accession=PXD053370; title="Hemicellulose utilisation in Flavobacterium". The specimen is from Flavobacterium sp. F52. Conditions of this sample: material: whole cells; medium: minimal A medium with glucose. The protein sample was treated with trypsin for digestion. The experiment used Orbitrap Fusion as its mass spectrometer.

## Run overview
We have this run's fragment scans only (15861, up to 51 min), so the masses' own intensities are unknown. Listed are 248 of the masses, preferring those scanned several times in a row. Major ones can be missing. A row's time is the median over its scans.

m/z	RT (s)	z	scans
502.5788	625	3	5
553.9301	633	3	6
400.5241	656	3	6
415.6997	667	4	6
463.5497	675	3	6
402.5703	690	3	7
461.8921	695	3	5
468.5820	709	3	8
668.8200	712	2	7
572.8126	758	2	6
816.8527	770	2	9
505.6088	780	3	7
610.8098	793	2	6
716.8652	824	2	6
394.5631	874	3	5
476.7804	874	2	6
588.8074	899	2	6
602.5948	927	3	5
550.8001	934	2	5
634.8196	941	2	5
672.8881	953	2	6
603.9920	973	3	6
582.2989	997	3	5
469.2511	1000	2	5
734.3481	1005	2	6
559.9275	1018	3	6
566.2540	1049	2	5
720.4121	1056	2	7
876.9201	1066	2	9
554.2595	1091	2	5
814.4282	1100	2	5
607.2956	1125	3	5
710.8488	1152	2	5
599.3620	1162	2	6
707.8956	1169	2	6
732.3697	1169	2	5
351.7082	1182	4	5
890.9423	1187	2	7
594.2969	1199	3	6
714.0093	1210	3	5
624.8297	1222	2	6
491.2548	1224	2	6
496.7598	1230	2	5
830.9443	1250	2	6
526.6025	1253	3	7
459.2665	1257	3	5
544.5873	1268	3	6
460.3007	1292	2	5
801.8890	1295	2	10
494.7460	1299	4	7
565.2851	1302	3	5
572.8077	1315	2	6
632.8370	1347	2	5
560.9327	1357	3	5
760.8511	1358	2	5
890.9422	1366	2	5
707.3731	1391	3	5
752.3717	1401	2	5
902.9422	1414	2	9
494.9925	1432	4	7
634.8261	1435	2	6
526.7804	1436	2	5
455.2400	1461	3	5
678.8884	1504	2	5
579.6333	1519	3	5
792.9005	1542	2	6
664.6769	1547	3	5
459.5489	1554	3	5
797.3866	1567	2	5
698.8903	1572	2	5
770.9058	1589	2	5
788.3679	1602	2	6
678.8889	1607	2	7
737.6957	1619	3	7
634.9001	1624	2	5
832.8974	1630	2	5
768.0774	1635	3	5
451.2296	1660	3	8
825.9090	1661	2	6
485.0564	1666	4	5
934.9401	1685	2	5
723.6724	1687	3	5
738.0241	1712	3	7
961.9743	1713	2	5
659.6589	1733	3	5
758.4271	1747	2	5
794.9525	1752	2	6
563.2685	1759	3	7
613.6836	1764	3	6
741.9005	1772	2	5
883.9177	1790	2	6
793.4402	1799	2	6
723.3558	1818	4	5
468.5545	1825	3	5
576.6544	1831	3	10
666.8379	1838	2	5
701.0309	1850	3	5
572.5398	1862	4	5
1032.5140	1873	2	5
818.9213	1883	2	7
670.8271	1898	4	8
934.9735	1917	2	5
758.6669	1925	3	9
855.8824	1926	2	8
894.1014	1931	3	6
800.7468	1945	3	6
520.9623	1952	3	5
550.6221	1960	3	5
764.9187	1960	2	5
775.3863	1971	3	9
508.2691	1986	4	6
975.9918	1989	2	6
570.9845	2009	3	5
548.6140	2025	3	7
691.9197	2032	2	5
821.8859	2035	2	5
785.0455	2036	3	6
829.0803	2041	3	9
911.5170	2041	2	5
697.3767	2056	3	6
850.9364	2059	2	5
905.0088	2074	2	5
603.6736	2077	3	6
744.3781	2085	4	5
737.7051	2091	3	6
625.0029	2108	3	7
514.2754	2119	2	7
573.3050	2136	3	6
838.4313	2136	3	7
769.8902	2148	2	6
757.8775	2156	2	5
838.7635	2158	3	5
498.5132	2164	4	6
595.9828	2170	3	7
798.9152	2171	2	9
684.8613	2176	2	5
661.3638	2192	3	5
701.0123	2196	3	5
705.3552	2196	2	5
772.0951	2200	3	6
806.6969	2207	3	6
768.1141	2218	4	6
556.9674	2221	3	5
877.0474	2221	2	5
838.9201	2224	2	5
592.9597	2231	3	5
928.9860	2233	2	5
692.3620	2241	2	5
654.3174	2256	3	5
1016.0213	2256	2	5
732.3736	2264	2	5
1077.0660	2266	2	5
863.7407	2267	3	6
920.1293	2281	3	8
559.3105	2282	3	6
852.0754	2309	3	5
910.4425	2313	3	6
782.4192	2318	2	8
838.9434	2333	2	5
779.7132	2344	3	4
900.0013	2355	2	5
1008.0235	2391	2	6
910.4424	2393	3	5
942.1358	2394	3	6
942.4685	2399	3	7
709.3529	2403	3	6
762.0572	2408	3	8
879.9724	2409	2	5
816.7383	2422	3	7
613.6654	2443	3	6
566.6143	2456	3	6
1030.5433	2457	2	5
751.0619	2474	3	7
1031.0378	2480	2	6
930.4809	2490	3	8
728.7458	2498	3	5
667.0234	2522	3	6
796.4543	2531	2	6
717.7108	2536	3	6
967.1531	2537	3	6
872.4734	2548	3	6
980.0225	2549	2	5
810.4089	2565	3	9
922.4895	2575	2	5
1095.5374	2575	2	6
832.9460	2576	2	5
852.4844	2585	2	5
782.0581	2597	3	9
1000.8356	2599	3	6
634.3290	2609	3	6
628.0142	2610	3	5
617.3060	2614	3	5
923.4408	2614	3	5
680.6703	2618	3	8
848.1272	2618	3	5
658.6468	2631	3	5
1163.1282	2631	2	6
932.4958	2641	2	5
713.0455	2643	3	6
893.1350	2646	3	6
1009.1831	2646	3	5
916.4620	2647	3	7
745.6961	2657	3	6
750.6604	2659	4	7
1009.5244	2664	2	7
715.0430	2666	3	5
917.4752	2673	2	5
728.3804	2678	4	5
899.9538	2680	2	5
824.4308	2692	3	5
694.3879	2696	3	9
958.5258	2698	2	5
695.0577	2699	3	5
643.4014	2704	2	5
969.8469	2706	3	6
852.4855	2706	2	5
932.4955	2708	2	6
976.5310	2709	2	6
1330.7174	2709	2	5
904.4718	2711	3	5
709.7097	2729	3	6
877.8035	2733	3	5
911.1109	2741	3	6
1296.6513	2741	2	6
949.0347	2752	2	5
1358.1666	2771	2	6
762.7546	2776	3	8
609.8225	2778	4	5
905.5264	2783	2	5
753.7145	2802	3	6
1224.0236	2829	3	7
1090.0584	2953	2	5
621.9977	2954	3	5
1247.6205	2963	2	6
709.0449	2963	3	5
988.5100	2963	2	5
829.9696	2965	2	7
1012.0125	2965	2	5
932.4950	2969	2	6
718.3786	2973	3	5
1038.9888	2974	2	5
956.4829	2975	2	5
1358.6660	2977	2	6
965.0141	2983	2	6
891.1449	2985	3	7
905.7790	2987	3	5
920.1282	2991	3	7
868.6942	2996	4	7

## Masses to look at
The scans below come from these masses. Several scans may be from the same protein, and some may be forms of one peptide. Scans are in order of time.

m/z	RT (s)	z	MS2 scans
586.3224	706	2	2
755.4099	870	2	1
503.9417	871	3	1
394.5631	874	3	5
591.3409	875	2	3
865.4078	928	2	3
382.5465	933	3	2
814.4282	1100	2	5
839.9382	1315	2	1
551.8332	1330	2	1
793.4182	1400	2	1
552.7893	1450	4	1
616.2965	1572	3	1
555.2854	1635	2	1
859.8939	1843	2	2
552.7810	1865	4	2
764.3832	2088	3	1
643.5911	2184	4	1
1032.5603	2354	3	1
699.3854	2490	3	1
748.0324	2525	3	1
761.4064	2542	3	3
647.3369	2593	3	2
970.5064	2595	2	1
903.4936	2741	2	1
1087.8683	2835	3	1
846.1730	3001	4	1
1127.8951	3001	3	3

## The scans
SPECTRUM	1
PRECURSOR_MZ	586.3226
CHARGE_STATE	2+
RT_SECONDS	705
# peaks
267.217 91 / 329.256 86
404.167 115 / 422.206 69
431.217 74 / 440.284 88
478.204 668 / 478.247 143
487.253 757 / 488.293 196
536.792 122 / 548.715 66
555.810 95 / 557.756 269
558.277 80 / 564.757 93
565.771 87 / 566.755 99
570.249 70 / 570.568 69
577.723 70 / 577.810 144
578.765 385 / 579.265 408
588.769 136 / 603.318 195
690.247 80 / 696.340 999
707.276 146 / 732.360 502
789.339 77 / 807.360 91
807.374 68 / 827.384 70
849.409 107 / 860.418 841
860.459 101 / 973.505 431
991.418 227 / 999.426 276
Hits: {"VVIQEDGQRK": 0.99}
Peak annotations: 488.293 (y4), 603.318 (y5), 732.360 (y6), 860.418 (y7), 973.505 (y8), 487.253 (y8^2+), 536.792 (y9^2+), 440.284 (b4), 422.206 (y7-NH3^2+), 478.247 (y8-H2O^2+), 577.810 (prec-NH3^2+)

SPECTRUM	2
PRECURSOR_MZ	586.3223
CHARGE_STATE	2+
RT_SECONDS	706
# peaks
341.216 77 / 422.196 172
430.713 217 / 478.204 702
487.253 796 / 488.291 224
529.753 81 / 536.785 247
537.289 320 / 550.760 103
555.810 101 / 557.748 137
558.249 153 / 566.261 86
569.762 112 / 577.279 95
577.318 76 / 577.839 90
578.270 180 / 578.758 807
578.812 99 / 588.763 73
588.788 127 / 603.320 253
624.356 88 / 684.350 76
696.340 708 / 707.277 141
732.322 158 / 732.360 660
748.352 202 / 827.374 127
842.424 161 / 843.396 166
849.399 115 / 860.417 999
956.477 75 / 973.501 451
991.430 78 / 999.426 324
Same precursor as scan 1 and at about the same time. Shared peaks include that scan's y4, y5, y6, y7, y8, y8^2+ and y9^2+.
Hits: {"VVIQEDGQRK": 0.99}
Peak annotations: 488.291 (y4), 603.320 (y5), 732.360 (y6), 860.417 (y7), 430.713 (y7^2+), 973.501 (y8), 487.253 (y8^2+), 536.785 (y9^2+), 684.350 (b6), 843.396 (y7-NH3), 422.196 (y7-NH3^2+), 956.477 (y8-NH3), 577.318 (prec-H2O^2+), 341.216 (int VIQ), 537.289 (y9^2+ isotope)

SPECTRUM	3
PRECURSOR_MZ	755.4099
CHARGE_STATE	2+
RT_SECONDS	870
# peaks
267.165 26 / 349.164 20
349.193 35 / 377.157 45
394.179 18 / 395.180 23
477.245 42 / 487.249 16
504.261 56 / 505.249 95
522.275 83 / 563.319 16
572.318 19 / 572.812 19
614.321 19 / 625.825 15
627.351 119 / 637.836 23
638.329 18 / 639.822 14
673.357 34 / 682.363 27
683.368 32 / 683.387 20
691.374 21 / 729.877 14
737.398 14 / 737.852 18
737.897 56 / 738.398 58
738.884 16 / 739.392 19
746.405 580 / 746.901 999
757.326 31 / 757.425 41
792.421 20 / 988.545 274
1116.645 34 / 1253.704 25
Hits: {"QQHKPVTTLGAMAK": 0.99}
Peak annotations: 349.193 (y3), 477.245 (y5), 691.374 (y7), 792.421 (y8), 988.545 (y10), 1116.645 (y11), 1253.704 (y12), 627.351 (y12^2+), 394.179 (b3), 522.275 (b4), 682.363 (b13^2+), 377.157 (b3-NH3), 504.261 (b4-H2O), 505.249 (b4-NH3), 572.318 (b11-H2O^2+), 572.812 (b11-NH3^2+), 637.836 (b12-H2O^2+), 638.329 (b12-NH3^2+), 673.357 (b13-H2O^2+), 746.405 (prec-H2O^2+), 746.901 (prec-NH3^2+)

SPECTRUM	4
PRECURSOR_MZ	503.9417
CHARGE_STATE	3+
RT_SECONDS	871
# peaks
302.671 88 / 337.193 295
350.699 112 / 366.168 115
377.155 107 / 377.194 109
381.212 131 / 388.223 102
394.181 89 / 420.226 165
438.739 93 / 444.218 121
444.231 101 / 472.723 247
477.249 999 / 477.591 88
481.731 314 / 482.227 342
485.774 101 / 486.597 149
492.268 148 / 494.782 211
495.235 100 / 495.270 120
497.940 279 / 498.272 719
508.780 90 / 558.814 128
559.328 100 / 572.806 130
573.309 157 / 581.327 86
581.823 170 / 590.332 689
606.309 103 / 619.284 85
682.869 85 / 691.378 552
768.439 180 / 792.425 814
The same neutral mass as scan 3, at another charge and at about the same time. Recurring here: that scan's b3, y5, y7 and y8.
Hits: {"QQHKPVTTLGAMAK": 0.99}
Peak annotations: 420.226 (y4), 477.249 (y5), 590.332 (y6), 691.378 (y7), 792.425 (y8), 494.782 (y10^2+), 394.181 (b3), 581.327 (b11^2+), 573.309 (y6-NH3), 337.193 (y7-H2O^2+), 485.774 (y10-H2O^2+), 682.869 (y13-NH3^2+), 377.155 (b3-NH3), 350.699 (b6-H2O^2+), 508.780 (b9-NH3^2+), 572.806 (b11-NH3^2+), 497.940 (prec-H2O^3+), 498.272 (prec-NH3^3+)

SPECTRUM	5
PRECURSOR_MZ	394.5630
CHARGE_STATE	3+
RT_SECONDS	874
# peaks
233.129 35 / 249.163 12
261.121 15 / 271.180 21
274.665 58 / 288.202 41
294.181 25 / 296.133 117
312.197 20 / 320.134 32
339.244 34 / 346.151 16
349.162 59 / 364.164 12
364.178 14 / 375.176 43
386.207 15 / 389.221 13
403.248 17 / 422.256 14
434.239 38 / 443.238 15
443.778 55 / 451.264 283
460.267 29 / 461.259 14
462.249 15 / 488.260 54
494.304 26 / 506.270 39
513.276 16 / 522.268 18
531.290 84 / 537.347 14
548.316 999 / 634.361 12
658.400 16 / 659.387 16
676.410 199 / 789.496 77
Hits: {"GHTPIKPYLR": 0.99}
Peak annotations: 288.202 (y2), 451.264 (y3), 548.316 (y4), 274.665 (y4^2+), 676.410 (y5), 789.496 (y6), 443.778 (y7^2+), 494.304 (y8^2+), 296.133 (b3), 506.270 (b5), 634.361 (b6), 271.180 (y2-NH3), 434.239 (y3-NH3), 531.290 (y4-NH3), 659.387 (y5-NH3), 375.176 (b4-H2O), 488.260 (b5-H2O), 233.129 (int PY-CO), 261.121 (int PY)

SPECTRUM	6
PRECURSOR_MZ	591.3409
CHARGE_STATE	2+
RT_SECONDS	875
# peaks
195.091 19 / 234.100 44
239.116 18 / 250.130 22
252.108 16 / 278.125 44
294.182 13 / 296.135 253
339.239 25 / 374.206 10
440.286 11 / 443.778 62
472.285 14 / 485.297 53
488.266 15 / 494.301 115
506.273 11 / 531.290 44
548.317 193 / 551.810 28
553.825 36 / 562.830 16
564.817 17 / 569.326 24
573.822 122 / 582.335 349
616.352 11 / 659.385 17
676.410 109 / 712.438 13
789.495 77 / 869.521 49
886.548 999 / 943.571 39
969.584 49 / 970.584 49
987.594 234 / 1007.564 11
The same neutral mass as scan 5, at another charge and at about the same time. Recurring here: that scan's b3, b5, y4, y5, y6, y7^2+ and y8^2+.
Hits: {"GHTPIKPYLR": 0.99}
Peak annotations: 548.317 (y4), 676.410 (y5), 789.495 (y6), 886.548 (y7), 443.778 (y7^2+), 987.594 (y8), 494.301 (y8^2+), 562.830 (y9^2+), 296.135 (b3), 506.273 (b5), 1007.564 (b9), 531.290 (y4-NH3), 659.385 (y5-NH3), 869.521 (y7-NH3), 969.584 (y8-H2O), 485.297 (y8-H2O^2+), 553.825 (y9-H2O^2+), 278.125 (b3-H2O), 616.352 (b6-H2O), 582.335 (prec-H2O^2+), 339.239 (int PIK), 374.206 (int PYL), 440.286 (int TPIK), 712.438 (int PIKPYL), 970.584 (y8-H2O isotope)

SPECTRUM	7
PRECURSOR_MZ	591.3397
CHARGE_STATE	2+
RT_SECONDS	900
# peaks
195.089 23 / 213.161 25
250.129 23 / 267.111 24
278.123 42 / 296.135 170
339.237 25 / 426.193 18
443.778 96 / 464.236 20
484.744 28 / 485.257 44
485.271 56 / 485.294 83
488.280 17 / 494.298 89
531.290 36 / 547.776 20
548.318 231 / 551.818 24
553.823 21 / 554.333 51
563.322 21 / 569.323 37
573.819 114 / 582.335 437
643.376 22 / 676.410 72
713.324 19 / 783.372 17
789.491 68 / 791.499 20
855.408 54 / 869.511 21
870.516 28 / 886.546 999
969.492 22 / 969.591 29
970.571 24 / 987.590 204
The same neutral mass as scan 5, at another charge and at about the same time. Recurring here: scan 5's b3, y4, y5, y6, y7^2+ and y8^2+.
Hits: {"GHTPIKPYLR": 0.99}
Peak annotations: 548.318 (y4), 676.410 (y5), 789.491 (y6), 886.546 (y7), 443.778 (y7^2+), 987.590 (y8), 494.298 (y8^2+), 195.089 (b2), 296.135 (b3), 531.290 (y4-NH3), 869.511 (y7-NH3), 969.591 (y8-H2O), 970.571 (y8-NH3), 485.294 (y8-H2O^2+), 553.823 (y9-H2O^2+), 278.123 (b3-H2O), 582.335 (prec-H2O^2+), 339.237 (int PIK)

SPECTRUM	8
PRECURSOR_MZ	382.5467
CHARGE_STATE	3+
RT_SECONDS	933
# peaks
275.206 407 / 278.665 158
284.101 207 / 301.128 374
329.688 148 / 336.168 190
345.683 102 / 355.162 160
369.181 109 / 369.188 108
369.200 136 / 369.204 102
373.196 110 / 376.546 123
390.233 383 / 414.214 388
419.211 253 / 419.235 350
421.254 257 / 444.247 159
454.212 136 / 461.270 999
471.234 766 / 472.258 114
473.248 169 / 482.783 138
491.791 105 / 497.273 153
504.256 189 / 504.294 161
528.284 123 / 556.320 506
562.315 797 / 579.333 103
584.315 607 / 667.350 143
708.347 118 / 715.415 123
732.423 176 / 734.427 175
Hits: {"YHLGLTADKK": 0.99}
Peak annotations: 275.206 (y2), 390.233 (y3), 461.270 (y4), 562.315 (y5), 732.423 (y7), 491.791 (y9^2+), 301.128 (b2), 414.214 (b3), 471.234 (b4), 584.315 (b5), 444.247 (y4-NH3), 329.688 (y6-NH3^2+), 482.783 (y9-H2O^2+), 667.350 (b6-H2O), 556.320 (a5), 376.546 (prec-H2O^3+), 421.254 (int HLGL)

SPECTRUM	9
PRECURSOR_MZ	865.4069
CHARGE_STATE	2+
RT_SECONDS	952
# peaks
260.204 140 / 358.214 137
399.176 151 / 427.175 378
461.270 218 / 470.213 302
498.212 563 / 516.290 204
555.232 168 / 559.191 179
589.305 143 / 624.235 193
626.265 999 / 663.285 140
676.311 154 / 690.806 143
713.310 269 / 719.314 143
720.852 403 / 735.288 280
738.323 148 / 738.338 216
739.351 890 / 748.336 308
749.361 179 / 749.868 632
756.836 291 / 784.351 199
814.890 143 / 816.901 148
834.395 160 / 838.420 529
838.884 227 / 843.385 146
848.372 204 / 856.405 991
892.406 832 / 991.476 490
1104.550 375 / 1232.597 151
Hits: {"TMGHAGAIVGGSDDTAAAK": 0.99}
Peak annotations: 461.270 (y5), 892.406 (y10), 991.476 (y11), 1104.550 (y12), 1232.597 (y14), 720.852 (y16^2+), 749.361 (y17^2+), 814.890 (y18^2+), 427.175 (b4), 498.212 (b5), 555.232 (b6), 626.265 (b7), 739.351 (b8), 838.420 (b9), 756.836 (b17^2+), 399.176 (a4), 470.213 (a5), 856.405 (prec-H2O^2+)

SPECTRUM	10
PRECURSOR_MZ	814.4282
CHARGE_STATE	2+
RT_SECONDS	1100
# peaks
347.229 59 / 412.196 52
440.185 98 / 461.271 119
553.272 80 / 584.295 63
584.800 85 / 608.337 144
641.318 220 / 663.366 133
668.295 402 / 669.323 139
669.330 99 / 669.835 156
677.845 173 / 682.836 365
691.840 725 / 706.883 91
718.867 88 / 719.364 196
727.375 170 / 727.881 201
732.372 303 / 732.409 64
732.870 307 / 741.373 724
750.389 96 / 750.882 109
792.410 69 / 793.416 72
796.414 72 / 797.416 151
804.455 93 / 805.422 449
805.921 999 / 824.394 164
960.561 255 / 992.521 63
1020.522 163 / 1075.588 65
Hits: {"GGTSHLDRPVFNTVK": 0.90}
Peak annotations: 347.229 (y3), 461.271 (y4), 608.337 (y5), 804.455 (y7), 960.561 (y8), 1075.588 (y9), 663.366 (y11^2+), 706.883 (y12^2+), 440.185 (b5), 553.272 (b6), 668.295 (b7), 824.394 (b8), 1020.522 (b10), 584.295 (b11^2+), 641.318 (b12^2+), 691.840 (b13^2+), 741.373 (b14^2+), 682.836 (b13-H2O^2+), 732.372 (b14-H2O^2+), 732.870 (b14-NH3^2+), 992.521 (a10), 805.422 (prec-H2O^2+), 805.921 (prec-NH3^2+), 584.800 (b11^2+ isotope)

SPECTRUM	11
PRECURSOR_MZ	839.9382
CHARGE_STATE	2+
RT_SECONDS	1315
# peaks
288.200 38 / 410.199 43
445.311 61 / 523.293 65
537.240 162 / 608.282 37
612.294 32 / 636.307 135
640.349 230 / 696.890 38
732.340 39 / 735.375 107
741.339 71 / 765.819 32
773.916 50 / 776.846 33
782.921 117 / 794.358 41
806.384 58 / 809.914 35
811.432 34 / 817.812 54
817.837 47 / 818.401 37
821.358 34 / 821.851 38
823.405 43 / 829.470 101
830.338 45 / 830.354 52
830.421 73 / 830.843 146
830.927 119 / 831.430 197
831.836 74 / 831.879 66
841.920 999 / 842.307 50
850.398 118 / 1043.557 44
Hits: {"DNGIHVVDSPAEIGKK": 0.90}
Peak annotations: 445.311 (y4), 829.470 (y8), 1043.557 (y10), 640.349 (y12^2+), 696.890 (y13^2+), 537.240 (b5), 636.307 (b6), 735.375 (b7), 850.398 (b8), 773.916 (y15-NH3^2+), 830.927 (prec-H2O^2+), 831.430 (prec-NH3^2+)

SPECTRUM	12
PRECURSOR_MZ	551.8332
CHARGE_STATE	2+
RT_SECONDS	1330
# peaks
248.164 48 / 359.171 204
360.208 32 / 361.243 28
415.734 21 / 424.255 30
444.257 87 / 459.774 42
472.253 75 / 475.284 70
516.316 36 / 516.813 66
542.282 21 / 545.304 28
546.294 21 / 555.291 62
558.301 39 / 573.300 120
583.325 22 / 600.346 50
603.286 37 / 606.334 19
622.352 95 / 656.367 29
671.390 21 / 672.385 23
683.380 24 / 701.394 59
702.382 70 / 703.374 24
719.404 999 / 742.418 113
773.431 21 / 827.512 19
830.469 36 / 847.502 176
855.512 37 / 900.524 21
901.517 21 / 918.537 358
Hits: {"AIAKPFNLTK": 0.99}
Peak annotations: 248.164 (y2), 361.243 (y3), 475.284 (y4), 622.352 (y5), 719.404 (y6), 360.208 (y6^2+), 847.502 (y7), 424.255 (y7^2+), 918.537 (y8), 459.774 (y8^2+), 516.316 (y9^2+), 742.418 (b7), 855.512 (b8), 701.394 (y6-H2O), 702.382 (y6-NH3), 830.469 (y7-NH3), 415.734 (y7-NH3^2+), 900.524 (y8-H2O), 901.517 (y8-NH3), 827.512 (a8), 359.171 (int PFN), 444.257 (int AKPF), 472.253 (int PFNL), 573.300 (int PFNLT)

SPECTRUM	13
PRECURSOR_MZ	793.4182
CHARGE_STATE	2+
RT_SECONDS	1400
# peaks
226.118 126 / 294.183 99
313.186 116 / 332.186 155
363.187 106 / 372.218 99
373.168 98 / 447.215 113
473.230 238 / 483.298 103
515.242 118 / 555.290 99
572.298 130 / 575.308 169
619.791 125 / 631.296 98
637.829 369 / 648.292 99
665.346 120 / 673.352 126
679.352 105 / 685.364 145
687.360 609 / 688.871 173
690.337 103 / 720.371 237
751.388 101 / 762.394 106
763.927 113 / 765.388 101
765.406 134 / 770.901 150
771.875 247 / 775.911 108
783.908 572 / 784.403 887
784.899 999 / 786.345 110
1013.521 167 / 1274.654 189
Hits: {"ETNKVTFIDKDFK isolated at M+1": 0.65}
Peak annotations: 765.406 (y6), 1013.521 (y8), 473.230 (b4), 572.298 (b5), 673.352 (b6), 783.908 (prec-H2O^2+), 784.403 (prec-NH3^2+), 784.899 (prec-NH3^2+ isotope)

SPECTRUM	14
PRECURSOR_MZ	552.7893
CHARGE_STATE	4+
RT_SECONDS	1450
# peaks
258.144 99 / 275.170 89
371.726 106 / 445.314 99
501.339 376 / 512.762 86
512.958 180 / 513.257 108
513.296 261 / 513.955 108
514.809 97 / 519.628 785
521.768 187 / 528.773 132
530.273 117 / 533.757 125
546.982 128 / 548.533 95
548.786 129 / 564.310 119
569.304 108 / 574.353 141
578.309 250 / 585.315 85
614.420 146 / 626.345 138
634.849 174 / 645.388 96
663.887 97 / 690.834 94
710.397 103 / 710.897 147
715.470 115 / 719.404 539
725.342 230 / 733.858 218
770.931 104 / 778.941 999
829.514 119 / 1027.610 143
Hits: {"QIMRDN[+0.9840]GIHVVDSPAEIGKK": 0.35, "Q[+0.9840]IMRDNGIHVVDSPAEIGKK": 0.05}
These differ only in where the modification sits.
Peak annotations (first sequence): 445.314 (y4), 574.353 (y5), 645.388 (y6), 371.726 (y7^2+), 533.757 (b9^2+), 733.858 (b13^2+), 725.342 (b13-NH3^2+), 548.533 (prec-NH3^4+), 548.786 (prec-NH3^4+ isotope)

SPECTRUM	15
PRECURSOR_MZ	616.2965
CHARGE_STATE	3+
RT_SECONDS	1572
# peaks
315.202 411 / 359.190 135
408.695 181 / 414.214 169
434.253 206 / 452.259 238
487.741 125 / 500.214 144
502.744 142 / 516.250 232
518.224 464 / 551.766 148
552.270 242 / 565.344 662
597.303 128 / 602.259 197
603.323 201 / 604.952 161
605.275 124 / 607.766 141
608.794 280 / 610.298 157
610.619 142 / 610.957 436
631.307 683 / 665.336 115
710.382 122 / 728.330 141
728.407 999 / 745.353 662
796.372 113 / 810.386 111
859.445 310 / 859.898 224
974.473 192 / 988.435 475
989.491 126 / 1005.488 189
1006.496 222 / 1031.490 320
Hits: {"KEMELNAGDMYLHPAK": 0.99}
Peak annotations: 315.202 (y3), 452.259 (y4), 565.344 (y5), 728.407 (y6), 859.445 (y7), 974.473 (y8), 487.741 (y8^2+), 1031.490 (y9), 516.250 (y9^2+), 551.766 (y10^2+), 608.794 (y11^2+), 665.336 (y12^2+), 859.898 (y15^2+), 518.224 (b4), 631.307 (b5), 745.353 (b6), 408.695 (b7^2+), 988.435 (b9), 500.214 (b4-H2O), 728.330 (b6-NH3), 610.298 (prec-H2O^3+), 610.619 (prec-NH3^3+), 414.214 (int YLH)

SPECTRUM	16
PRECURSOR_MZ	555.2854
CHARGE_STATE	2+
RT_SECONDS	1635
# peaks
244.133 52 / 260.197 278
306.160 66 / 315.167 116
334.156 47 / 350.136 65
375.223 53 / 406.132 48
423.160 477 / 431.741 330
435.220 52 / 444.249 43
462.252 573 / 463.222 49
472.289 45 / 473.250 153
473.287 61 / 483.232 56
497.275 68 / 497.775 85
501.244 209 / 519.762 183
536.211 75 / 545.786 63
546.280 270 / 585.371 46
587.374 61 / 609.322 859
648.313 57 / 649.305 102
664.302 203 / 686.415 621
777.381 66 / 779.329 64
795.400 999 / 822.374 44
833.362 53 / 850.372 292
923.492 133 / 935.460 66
Hits: {"ADKWFSDLK": 0.99}
Peak annotations: 260.197 (y2), 375.223 (y3), 462.252 (y4), 609.322 (y5), 795.400 (y6), 923.492 (y7), 519.762 (y8^2+), 315.167 (b3), 501.244 (b4), 648.313 (b5), 850.372 (b7), 444.249 (y4-H2O), 777.381 (y6-H2O), 483.232 (b4-H2O), 473.250 (a4), 822.374 (a7), 546.280 (prec-H2O^2+), 306.160 (int WF-CO), 334.156 (int WF), 350.136 (int FSD), 536.211 (int WFSD)

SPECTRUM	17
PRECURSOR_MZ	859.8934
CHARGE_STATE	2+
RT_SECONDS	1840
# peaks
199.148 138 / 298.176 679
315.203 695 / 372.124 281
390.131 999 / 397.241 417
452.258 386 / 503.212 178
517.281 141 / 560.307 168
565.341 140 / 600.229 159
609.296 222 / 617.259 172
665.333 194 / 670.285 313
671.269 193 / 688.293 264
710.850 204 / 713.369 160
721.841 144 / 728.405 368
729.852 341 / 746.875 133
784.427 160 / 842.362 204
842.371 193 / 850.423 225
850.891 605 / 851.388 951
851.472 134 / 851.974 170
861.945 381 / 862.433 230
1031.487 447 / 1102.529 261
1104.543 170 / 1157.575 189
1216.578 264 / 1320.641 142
Relative to scan 15, the neutral mass is about 128.10 Da lighter. Recurring here: scan 15's y3, y4, y5, y6, y9 and y12^2+. Shifted by that mass: that scan's b4 to 390.131 (b3 here), b5 to 503.212 (b4 here), b6 to 617.259 (b5 here).
Hits: {"EMELNAGDMYLHPAK": 0.99}
Peak annotations: 315.203 (y3), 452.258 (y4), 565.341 (y5), 728.405 (y6), 1031.487 (y9), 1102.529 (y10), 1216.578 (y11), 665.333 (y12^2+), 729.852 (y13^2+), 390.131 (b3), 503.212 (b4), 617.259 (b5), 688.293 (b6), 298.176 (y3-NH3), 372.124 (b3-H2O), 600.229 (b5-NH3), 670.285 (b6-H2O), 671.269 (b6-NH3), 850.891 (prec-H2O^2+), 851.388 (prec-NH3^2+)

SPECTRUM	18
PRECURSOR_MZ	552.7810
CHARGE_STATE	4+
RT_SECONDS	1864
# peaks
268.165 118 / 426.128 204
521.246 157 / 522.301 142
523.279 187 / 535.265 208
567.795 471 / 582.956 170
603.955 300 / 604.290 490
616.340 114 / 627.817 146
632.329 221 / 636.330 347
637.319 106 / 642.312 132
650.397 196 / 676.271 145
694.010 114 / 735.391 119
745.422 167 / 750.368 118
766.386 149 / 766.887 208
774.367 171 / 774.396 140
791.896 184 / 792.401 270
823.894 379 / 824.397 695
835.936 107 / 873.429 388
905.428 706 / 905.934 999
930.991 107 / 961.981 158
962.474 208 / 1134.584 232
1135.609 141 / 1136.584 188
Hits: {"VANLYDM[+15.9949]LHPNASDKFTVR isolated at M+1": 0.90}
Peak annotations: 522.301 (y4), 650.397 (y5), 1134.584 (y10), 567.795 (y10^2+), 636.330 (y11^2+), 766.386 (y13^2+), 823.894 (y14^2+), 905.428 (y15^2+), 603.955 (y15^3+), 961.981 (y16^2+), 627.817 (y11-NH3^2+), 791.896 (y14-CH4SO^2+), 873.429 (y15-CH4SO^2+), 426.128 (int YDM[+15.9949]), 604.290 (y15^3+ isotope), 766.887 (y13^2+ isotope), 792.401 (y14-CH4SO^2+ isotope), 824.397 (y14^2+ isotope), 905.934 (y15^2+ isotope)

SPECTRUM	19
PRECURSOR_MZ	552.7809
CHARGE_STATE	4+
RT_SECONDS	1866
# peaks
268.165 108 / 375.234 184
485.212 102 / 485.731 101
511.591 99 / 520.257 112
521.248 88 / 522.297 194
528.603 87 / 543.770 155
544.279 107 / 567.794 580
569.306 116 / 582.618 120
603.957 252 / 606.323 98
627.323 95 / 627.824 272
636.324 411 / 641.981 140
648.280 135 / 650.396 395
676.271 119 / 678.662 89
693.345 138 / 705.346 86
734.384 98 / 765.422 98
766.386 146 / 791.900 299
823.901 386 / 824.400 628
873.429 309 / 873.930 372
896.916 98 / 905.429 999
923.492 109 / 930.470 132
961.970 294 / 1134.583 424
Hits: {"VANLYDM[+15.9949]LHPNASDKFTVR isolated at M+1": 0.98}
Peak annotations: 375.234 (y3), 522.297 (y4), 650.396 (y5), 765.422 (y6), 923.492 (y8), 1134.583 (y10), 567.794 (y10^2+), 636.324 (y11^2+), 766.386 (y13^2+), 823.901 (y14^2+), 905.429 (y15^2+), 603.957 (y15^3+), 961.970 (y16^2+), 627.323 (y11-H2O^2+), 734.384 (y13-CH4SO^2+), 791.900 (y14-CH4SO^2+), 873.429 (y15-CH4SO^2+), 896.916 (y15-NH3^2+), 544.279 (b5-NH3), 627.824 (y11-H2O^2+ isotope), 824.400 (y14^2+ isotope), 873.930 (y15-CH4SO^2+ isotope)

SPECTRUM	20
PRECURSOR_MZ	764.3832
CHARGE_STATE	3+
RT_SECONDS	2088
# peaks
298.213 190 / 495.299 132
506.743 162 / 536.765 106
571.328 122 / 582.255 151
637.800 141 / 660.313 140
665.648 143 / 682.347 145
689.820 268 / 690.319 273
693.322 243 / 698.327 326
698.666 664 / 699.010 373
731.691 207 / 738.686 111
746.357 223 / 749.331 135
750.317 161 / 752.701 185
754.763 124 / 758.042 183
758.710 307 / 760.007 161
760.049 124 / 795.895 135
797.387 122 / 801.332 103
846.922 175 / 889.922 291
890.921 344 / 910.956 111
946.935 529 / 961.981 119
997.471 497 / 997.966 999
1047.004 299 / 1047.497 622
Hits: {"VVVTNGMVIPNYSKPDDWEK": 0.90}
Peak annotations: 689.820 (y11^2+), 746.357 (y12^2+), 795.895 (y13^2+), 889.922 (y15^2+), 946.935 (y16^2+), 997.471 (y17^2+), 1047.004 (y18^2+), 298.213 (b3), 495.299 (b5-H2O), 758.710 (prec-NH3^3+), 690.319 (y11^2+ isotope), 997.966 (y17^2+ isotope), 1047.497 (y18^2+ isotope)

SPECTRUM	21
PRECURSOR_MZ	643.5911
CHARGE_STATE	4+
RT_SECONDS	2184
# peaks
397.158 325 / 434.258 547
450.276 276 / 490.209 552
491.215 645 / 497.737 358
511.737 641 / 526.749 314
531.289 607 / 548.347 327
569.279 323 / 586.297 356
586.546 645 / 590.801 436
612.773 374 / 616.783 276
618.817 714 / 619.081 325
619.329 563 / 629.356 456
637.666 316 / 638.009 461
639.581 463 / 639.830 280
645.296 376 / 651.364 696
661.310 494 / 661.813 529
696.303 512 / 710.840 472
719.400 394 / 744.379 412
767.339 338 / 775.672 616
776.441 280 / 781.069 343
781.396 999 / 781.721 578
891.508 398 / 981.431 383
Hits: {"VIQHEYDHIEGVLFTDKISSLK": 0.90}
Peak annotations: 434.258 (y4), 891.508 (y8), 744.379 (y19^3+), 618.817 (y21^4+), 511.737 (b8^2+), 661.310 (b11^2+), 710.840 (b12^2+), 661.813 (b11^2+ isotope)

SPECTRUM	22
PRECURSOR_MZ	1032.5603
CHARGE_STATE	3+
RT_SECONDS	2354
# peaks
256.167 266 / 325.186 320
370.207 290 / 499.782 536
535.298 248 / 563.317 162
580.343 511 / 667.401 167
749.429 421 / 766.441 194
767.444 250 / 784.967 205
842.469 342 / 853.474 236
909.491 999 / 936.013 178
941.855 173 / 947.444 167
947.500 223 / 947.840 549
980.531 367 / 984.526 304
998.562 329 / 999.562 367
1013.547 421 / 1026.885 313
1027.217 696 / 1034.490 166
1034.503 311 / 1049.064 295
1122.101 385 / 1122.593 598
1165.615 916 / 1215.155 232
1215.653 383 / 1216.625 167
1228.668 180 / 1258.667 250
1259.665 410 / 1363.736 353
Hits: unknown

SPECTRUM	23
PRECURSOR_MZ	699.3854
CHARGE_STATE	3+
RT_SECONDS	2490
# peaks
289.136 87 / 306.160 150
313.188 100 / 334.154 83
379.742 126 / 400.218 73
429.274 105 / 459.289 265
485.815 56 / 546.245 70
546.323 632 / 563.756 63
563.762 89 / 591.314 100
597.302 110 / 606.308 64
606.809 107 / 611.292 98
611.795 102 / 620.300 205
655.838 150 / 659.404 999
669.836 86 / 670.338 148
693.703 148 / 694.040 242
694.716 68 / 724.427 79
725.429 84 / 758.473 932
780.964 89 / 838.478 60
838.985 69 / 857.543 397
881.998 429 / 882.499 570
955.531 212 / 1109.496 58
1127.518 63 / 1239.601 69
Hits: {"WFSDLKDFSLVVISPSKK": 0.99}
Peak annotations: 459.289 (y4), 546.323 (y5), 659.404 (y6), 758.473 (y7), 379.742 (y7^2+), 857.543 (y8), 429.274 (y8^2+), 485.815 (y9^2+), 724.427 (y13^2+), 780.964 (y14^2+), 838.478 (y15^2+), 881.998 (y16^2+), 955.531 (y17^2+), 334.154 (b2), 563.762 (b9^2+), 1239.601 (b10), 620.300 (b10^2+), 669.836 (b11^2+), 1109.496 (b9-NH3), 611.292 (b10-H2O^2+), 611.795 (b10-NH3^2+), 306.160 (a2), 693.703 (prec-NH3^3+), 400.218 (int SPSK), 694.040 (prec-NH3^3+ isotope), 838.985 (y15^2+ isotope), 882.499 (y16^2+ isotope)

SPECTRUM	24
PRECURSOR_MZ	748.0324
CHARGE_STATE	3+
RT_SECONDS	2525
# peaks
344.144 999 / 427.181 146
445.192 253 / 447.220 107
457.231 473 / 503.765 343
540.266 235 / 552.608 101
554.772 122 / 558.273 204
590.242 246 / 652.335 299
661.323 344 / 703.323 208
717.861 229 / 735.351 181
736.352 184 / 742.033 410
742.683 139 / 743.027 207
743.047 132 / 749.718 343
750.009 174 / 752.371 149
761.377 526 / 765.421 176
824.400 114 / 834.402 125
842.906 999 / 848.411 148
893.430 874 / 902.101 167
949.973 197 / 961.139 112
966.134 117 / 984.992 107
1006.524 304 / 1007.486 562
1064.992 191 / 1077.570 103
Hits: no reliable match

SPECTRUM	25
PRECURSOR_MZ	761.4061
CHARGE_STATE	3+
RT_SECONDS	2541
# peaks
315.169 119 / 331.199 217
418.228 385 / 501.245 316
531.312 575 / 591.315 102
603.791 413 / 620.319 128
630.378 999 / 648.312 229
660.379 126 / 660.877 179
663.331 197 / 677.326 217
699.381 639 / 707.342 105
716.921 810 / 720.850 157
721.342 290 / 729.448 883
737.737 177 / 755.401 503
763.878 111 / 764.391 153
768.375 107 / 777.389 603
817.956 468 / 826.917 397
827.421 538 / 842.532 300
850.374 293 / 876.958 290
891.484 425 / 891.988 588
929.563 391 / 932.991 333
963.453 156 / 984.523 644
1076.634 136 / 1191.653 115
Compared with scan 16, the neutral mass is about 1172.64 Da heavier. Recurring here: scan 16's b3, b4, b5 and b7.
Hits: {"ADKWFSDLKDFSLVVISPSK": 0.99}
Peak annotations: 331.199 (y3), 418.228 (y4), 531.312 (y5), 630.378 (y6), 729.448 (y7), 842.532 (y8), 929.563 (y9), 1076.634 (y10), 1191.653 (y11), 660.379 (y12^2+), 716.921 (y13^2+), 817.956 (y15^2+), 891.484 (y16^2+), 984.523 (y17^2+), 699.381 (y18^3+), 315.169 (b3), 501.245 (b4), 648.312 (b5), 850.374 (b7), 963.453 (b8), 603.791 (b10^2+), 677.326 (b11^2+), 777.389 (b13^2+), 826.917 (b14^2+), 932.991 (b16^2+), 768.375 (b13-H2O^2+), 620.319 (a5), 755.401 (prec-H2O^3+), 660.877 (y12^2+ isotope), 827.421 (b14^2+ isotope), 891.988 (y16^2+ isotope)

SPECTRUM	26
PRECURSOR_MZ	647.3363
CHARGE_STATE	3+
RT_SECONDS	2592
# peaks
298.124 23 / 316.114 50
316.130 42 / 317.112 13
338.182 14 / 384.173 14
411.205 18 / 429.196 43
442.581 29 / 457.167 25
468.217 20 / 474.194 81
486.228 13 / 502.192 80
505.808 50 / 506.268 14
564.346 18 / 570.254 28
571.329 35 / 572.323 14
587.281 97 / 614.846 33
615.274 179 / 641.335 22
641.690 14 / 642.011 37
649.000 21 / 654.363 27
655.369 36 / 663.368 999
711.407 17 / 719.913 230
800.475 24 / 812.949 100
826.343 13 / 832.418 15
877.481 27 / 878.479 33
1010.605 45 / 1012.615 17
Hits: {"GEEWLPSMPLHVLLYR": 0.99}
Peak annotations: 338.182 (y2), 564.346 (y4), 800.475 (y6), 1010.605 (y8), 505.808 (y8^2+), 571.329 (y9^2+), 614.846 (y10^2+), 663.368 (y11^2+), 719.913 (y12^2+), 812.949 (y13^2+), 877.481 (y14^2+), 316.114 (b3), 502.192 (b4), 615.274 (b5), 654.363 (y11-H2O^2+), 711.407 (y12-NH3^2+), 474.194 (a4), 587.281 (a5), 641.335 (prec-H2O^3+), 316.130 (int EW)

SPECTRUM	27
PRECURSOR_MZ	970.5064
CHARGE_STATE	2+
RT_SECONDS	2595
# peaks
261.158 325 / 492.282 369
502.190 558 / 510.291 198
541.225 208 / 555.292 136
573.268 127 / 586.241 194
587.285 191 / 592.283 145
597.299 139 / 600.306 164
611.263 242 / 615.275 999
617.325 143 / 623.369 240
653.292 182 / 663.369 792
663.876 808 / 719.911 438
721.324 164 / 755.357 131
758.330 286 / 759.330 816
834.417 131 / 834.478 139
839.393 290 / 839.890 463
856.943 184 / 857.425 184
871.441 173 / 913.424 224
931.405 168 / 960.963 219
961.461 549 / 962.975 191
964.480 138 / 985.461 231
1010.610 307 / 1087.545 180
The same neutral mass as scan 26, at another charge and at about the same time. The peaks in common include scan 26's b4, b5, y8, y11^2+ and y12^2+.
Hits: {"GEEWLPSMPLHVLLYR": 0.60}
Peak annotations: 1010.610 (y8), 663.369 (y11^2+), 719.911 (y12^2+), 502.190 (b4), 615.275 (b5), 663.876 (y11^2+ isotope)

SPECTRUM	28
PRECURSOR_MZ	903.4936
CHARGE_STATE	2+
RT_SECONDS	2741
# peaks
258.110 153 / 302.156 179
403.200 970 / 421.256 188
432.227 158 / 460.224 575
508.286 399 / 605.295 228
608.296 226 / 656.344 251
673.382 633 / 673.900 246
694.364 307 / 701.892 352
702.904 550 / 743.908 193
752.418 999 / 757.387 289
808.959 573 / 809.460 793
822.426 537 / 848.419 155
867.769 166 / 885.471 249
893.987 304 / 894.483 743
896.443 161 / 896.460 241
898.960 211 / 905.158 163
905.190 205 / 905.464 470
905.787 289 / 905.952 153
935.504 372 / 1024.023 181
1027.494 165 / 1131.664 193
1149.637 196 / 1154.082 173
Hits: {"GMLTGPVTILQWSFVR isolated at M+1": 0.90}
Peak annotations: 421.256 (y3), 508.286 (y4), 694.364 (y5), 822.426 (y6), 935.504 (y7), 1149.637 (y9), 673.382 (y11^2+), 701.892 (y12^2+), 752.418 (y13^2+), 808.959 (y14^2+), 302.156 (b3), 403.200 (b4), 460.224 (b5), 656.344 (b7), 757.387 (b8), 743.908 (y13-NH3^2+), 432.227 (a5), 893.987 (prec-H2O^2+), 894.483 (prec-NH3^2+), 809.460 (y14^2+ isotope)

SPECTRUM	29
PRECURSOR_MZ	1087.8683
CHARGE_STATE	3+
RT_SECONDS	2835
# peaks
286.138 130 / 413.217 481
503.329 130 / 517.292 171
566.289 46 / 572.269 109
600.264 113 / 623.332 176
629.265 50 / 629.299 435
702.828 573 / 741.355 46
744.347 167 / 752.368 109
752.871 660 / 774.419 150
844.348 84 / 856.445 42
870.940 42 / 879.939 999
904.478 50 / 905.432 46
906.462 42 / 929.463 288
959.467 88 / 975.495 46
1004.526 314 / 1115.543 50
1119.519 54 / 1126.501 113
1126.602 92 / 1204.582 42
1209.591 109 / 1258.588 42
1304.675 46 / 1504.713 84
Hits: {"DAVDQAGADTSIIFVPPAFAADAIMEAADAGIK": 0.60}
Peak annotations: 905.432 (y9), 1204.582 (y12), 879.939 (y18^2+), 929.463 (y19^2+), 286.138 (b3), 600.264 (b6), 1258.588 (y13-NH3), 629.299 (y13-H2O^2+), 870.940 (y18-H2O^2+), 1126.501 (b12-H2O), 572.269 (a6), 413.217 (int PPAF)

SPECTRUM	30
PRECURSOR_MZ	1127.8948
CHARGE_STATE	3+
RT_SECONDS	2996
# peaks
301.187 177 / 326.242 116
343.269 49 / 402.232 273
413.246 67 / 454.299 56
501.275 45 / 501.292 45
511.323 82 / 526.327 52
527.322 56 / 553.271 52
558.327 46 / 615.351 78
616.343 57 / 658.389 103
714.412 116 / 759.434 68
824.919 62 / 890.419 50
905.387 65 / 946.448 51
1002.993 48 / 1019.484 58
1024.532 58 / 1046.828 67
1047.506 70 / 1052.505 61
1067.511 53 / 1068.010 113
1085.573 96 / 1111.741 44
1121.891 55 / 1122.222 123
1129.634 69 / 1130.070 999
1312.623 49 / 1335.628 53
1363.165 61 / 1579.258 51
Hits: {"IIVQGFTGSEGTFHASQMIEYGTNVVGGVTPGK": 0.90}
Peak annotations: 301.187 (y3), 402.232 (y4), 558.327 (y6), 615.351 (y7), 714.412 (y8), 1019.484 (y30^3+), 1052.505 (y31^3+), 326.242 (b3), 454.299 (b4), 511.323 (b5), 658.389 (b6), 759.434 (b7), 946.448 (b18^2+), 1002.993 (b19^2+), 1067.511 (b20^2+), 1121.891 (prec-H2O^3+), 1122.222 (prec-NH3^3+), 1068.010 (b20^2+ isotope)

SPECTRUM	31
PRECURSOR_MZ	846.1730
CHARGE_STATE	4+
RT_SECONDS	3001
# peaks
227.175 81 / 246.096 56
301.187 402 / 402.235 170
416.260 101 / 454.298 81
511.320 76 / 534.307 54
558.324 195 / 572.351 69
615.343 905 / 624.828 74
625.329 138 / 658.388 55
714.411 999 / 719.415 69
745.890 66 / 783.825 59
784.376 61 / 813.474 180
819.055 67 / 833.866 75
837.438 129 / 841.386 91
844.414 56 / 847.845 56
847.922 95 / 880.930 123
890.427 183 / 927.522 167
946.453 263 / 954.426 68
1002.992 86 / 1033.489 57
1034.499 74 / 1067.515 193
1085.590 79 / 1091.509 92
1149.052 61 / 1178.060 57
The same neutral mass as scan 30, in a different charge state and at about the same time. The peaks in common include scan 30's b18^2+, b19^2+, b20^2+, y3, y4, y6, y7 and y8.
Hits: {"IIVQGFTGSEGTFHASQMIEYGTNVVGGVTPGK": 0.99}
Peak annotations: 301.187 (y3), 402.235 (y4), 558.324 (y6), 615.343 (y7), 714.411 (y8), 813.474 (y9), 927.522 (y10), 1085.590 (y12), 624.828 (y13^2+), 745.890 (y15^2+), 227.175 (b2), 454.298 (b4), 511.320 (b5), 658.388 (b6), 880.930 (b17^2+), 946.453 (b18^2+), 1002.992 (b19^2+), 1067.515 (b20^2+), 1149.052 (b21^2+)

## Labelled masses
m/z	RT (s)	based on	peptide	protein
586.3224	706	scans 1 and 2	VVIQEDGQRK	nbaC
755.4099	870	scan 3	QQHKPVTTLGAMAK	Acyl-CoA dehydrogenase (A0ABY0M6N7)
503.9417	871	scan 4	QQHKPVTTLGAMAK	Acyl-CoA dehydrogenase (A0ABY0M6N7)
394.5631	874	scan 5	GHTPIKPYLR	Alkyl hydroperoxide reductase subunit AhpC (Peroxiredoxin) (A0ABY0LVU8)
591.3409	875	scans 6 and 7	GHTPIKPYLR	Alkyl hydroperoxide reductase subunit AhpC (Peroxiredoxin) (A0ABY0LVU8)
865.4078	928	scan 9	TMGHAGAIVGGSDDTAAAK	sucD
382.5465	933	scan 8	YHLGLTADKK	-
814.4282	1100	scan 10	GGTSHLDRPVFNTVK	sucD
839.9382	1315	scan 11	DNGIHVVDSPAEIGKK	sucD
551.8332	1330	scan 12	AIAKPFNLTK	nbaC
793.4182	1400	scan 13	ETNKVTFIDKDFK isolated at M+1 (uncertain)	-
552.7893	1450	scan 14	QIMRDN[+0.9840]GIHVVDSPAEIGKK (only a guess)	sucD, if the peptide is right
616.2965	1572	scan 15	KEMELNAGDMYLHPAK	nbaC
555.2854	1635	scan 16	ADKWFSDLK	Nickel uptake substrate-specific transmembrane region (A0AAC9GGQ5)
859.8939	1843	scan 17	EMELNAGDMYLHPAK	nbaC
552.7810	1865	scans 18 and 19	VANLYDM[+15.9949]LHPNASDKFTVR isolated at M+1	Alkyl hydroperoxide reductase subunit AhpC (Peroxiredoxin) (A0ABY0LVU8)
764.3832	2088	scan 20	VVVTNGMVIPNYSKPDDWEK	hutU
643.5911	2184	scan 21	VIQHEYDHIEGVLFTDKISSLK	-
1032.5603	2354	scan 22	unknown	-
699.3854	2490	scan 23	WFSDLKDFSLVVISPSKK	Nickel uptake substrate-specific transmembrane region (A0AAC9GGQ5)
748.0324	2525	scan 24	unknown	-
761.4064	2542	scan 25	ADKWFSDLKDFSLVVISPSK	Nickel uptake substrate-specific transmembrane region (A0AAC9GGQ5)
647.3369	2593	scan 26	GEEWLPSMPLHVLLYR	-
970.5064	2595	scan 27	GEEWLPSMPLHVLLYR (uncertain)	-
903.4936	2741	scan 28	GMLTGPVTILQWSFVR isolated at M+1	metE
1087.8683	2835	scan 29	DAVDQAGADTSIIFVPPAFAADAIMEAADAGIK (uncertain)	sucD, if the peptide is right
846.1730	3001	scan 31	IIVQGFTGSEGTFHASQMIEYGTNVVGGVTPGK	sucD
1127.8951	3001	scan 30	IIVQGFTGSEGTFHASQMIEYGTNVVGGVTPGK	sucD

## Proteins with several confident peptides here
- Scans 1, 2, 12, 15 and 17: 4 peptides of 3-hydroxyanthranilate 3,4-dioxygenase (nbaC, A0AAC9GHP7, Flavobacterium anhuiense). These scans cover residues 2-11 and 68-92 of its 179 residues.
- Scans 5, 6, 7, 18 and 19: 2 peptides of Alkyl hydroperoxide reductase subunit AhpC (Peroxiredoxin) (SAMN02927916_3043, A0ABY0LVU8, Flavobacterium anhuiense). These scans cover residues 105-123 and 196-205 of its 212 residues.
- Scans 9, 10, 11, 30 and 31: 4 peptides of Succinate--CoA ligase [ADP-forming] subunit alpha (sucD, A0A444VYA6, Flavobacterium anhuiense). These scans cover residues 11-58, 245-263 and 269-284 of its 290 residues. Scans 14 and 29 may belong here too.
- Scans 16, 23 and 25: 3 peptides of Nickel uptake substrate-specific transmembrane region (BB050_00357, A0AAC9GGQ5, Flavobacterium anhuiense). These scans cover residues 58-78 of its 241 residues.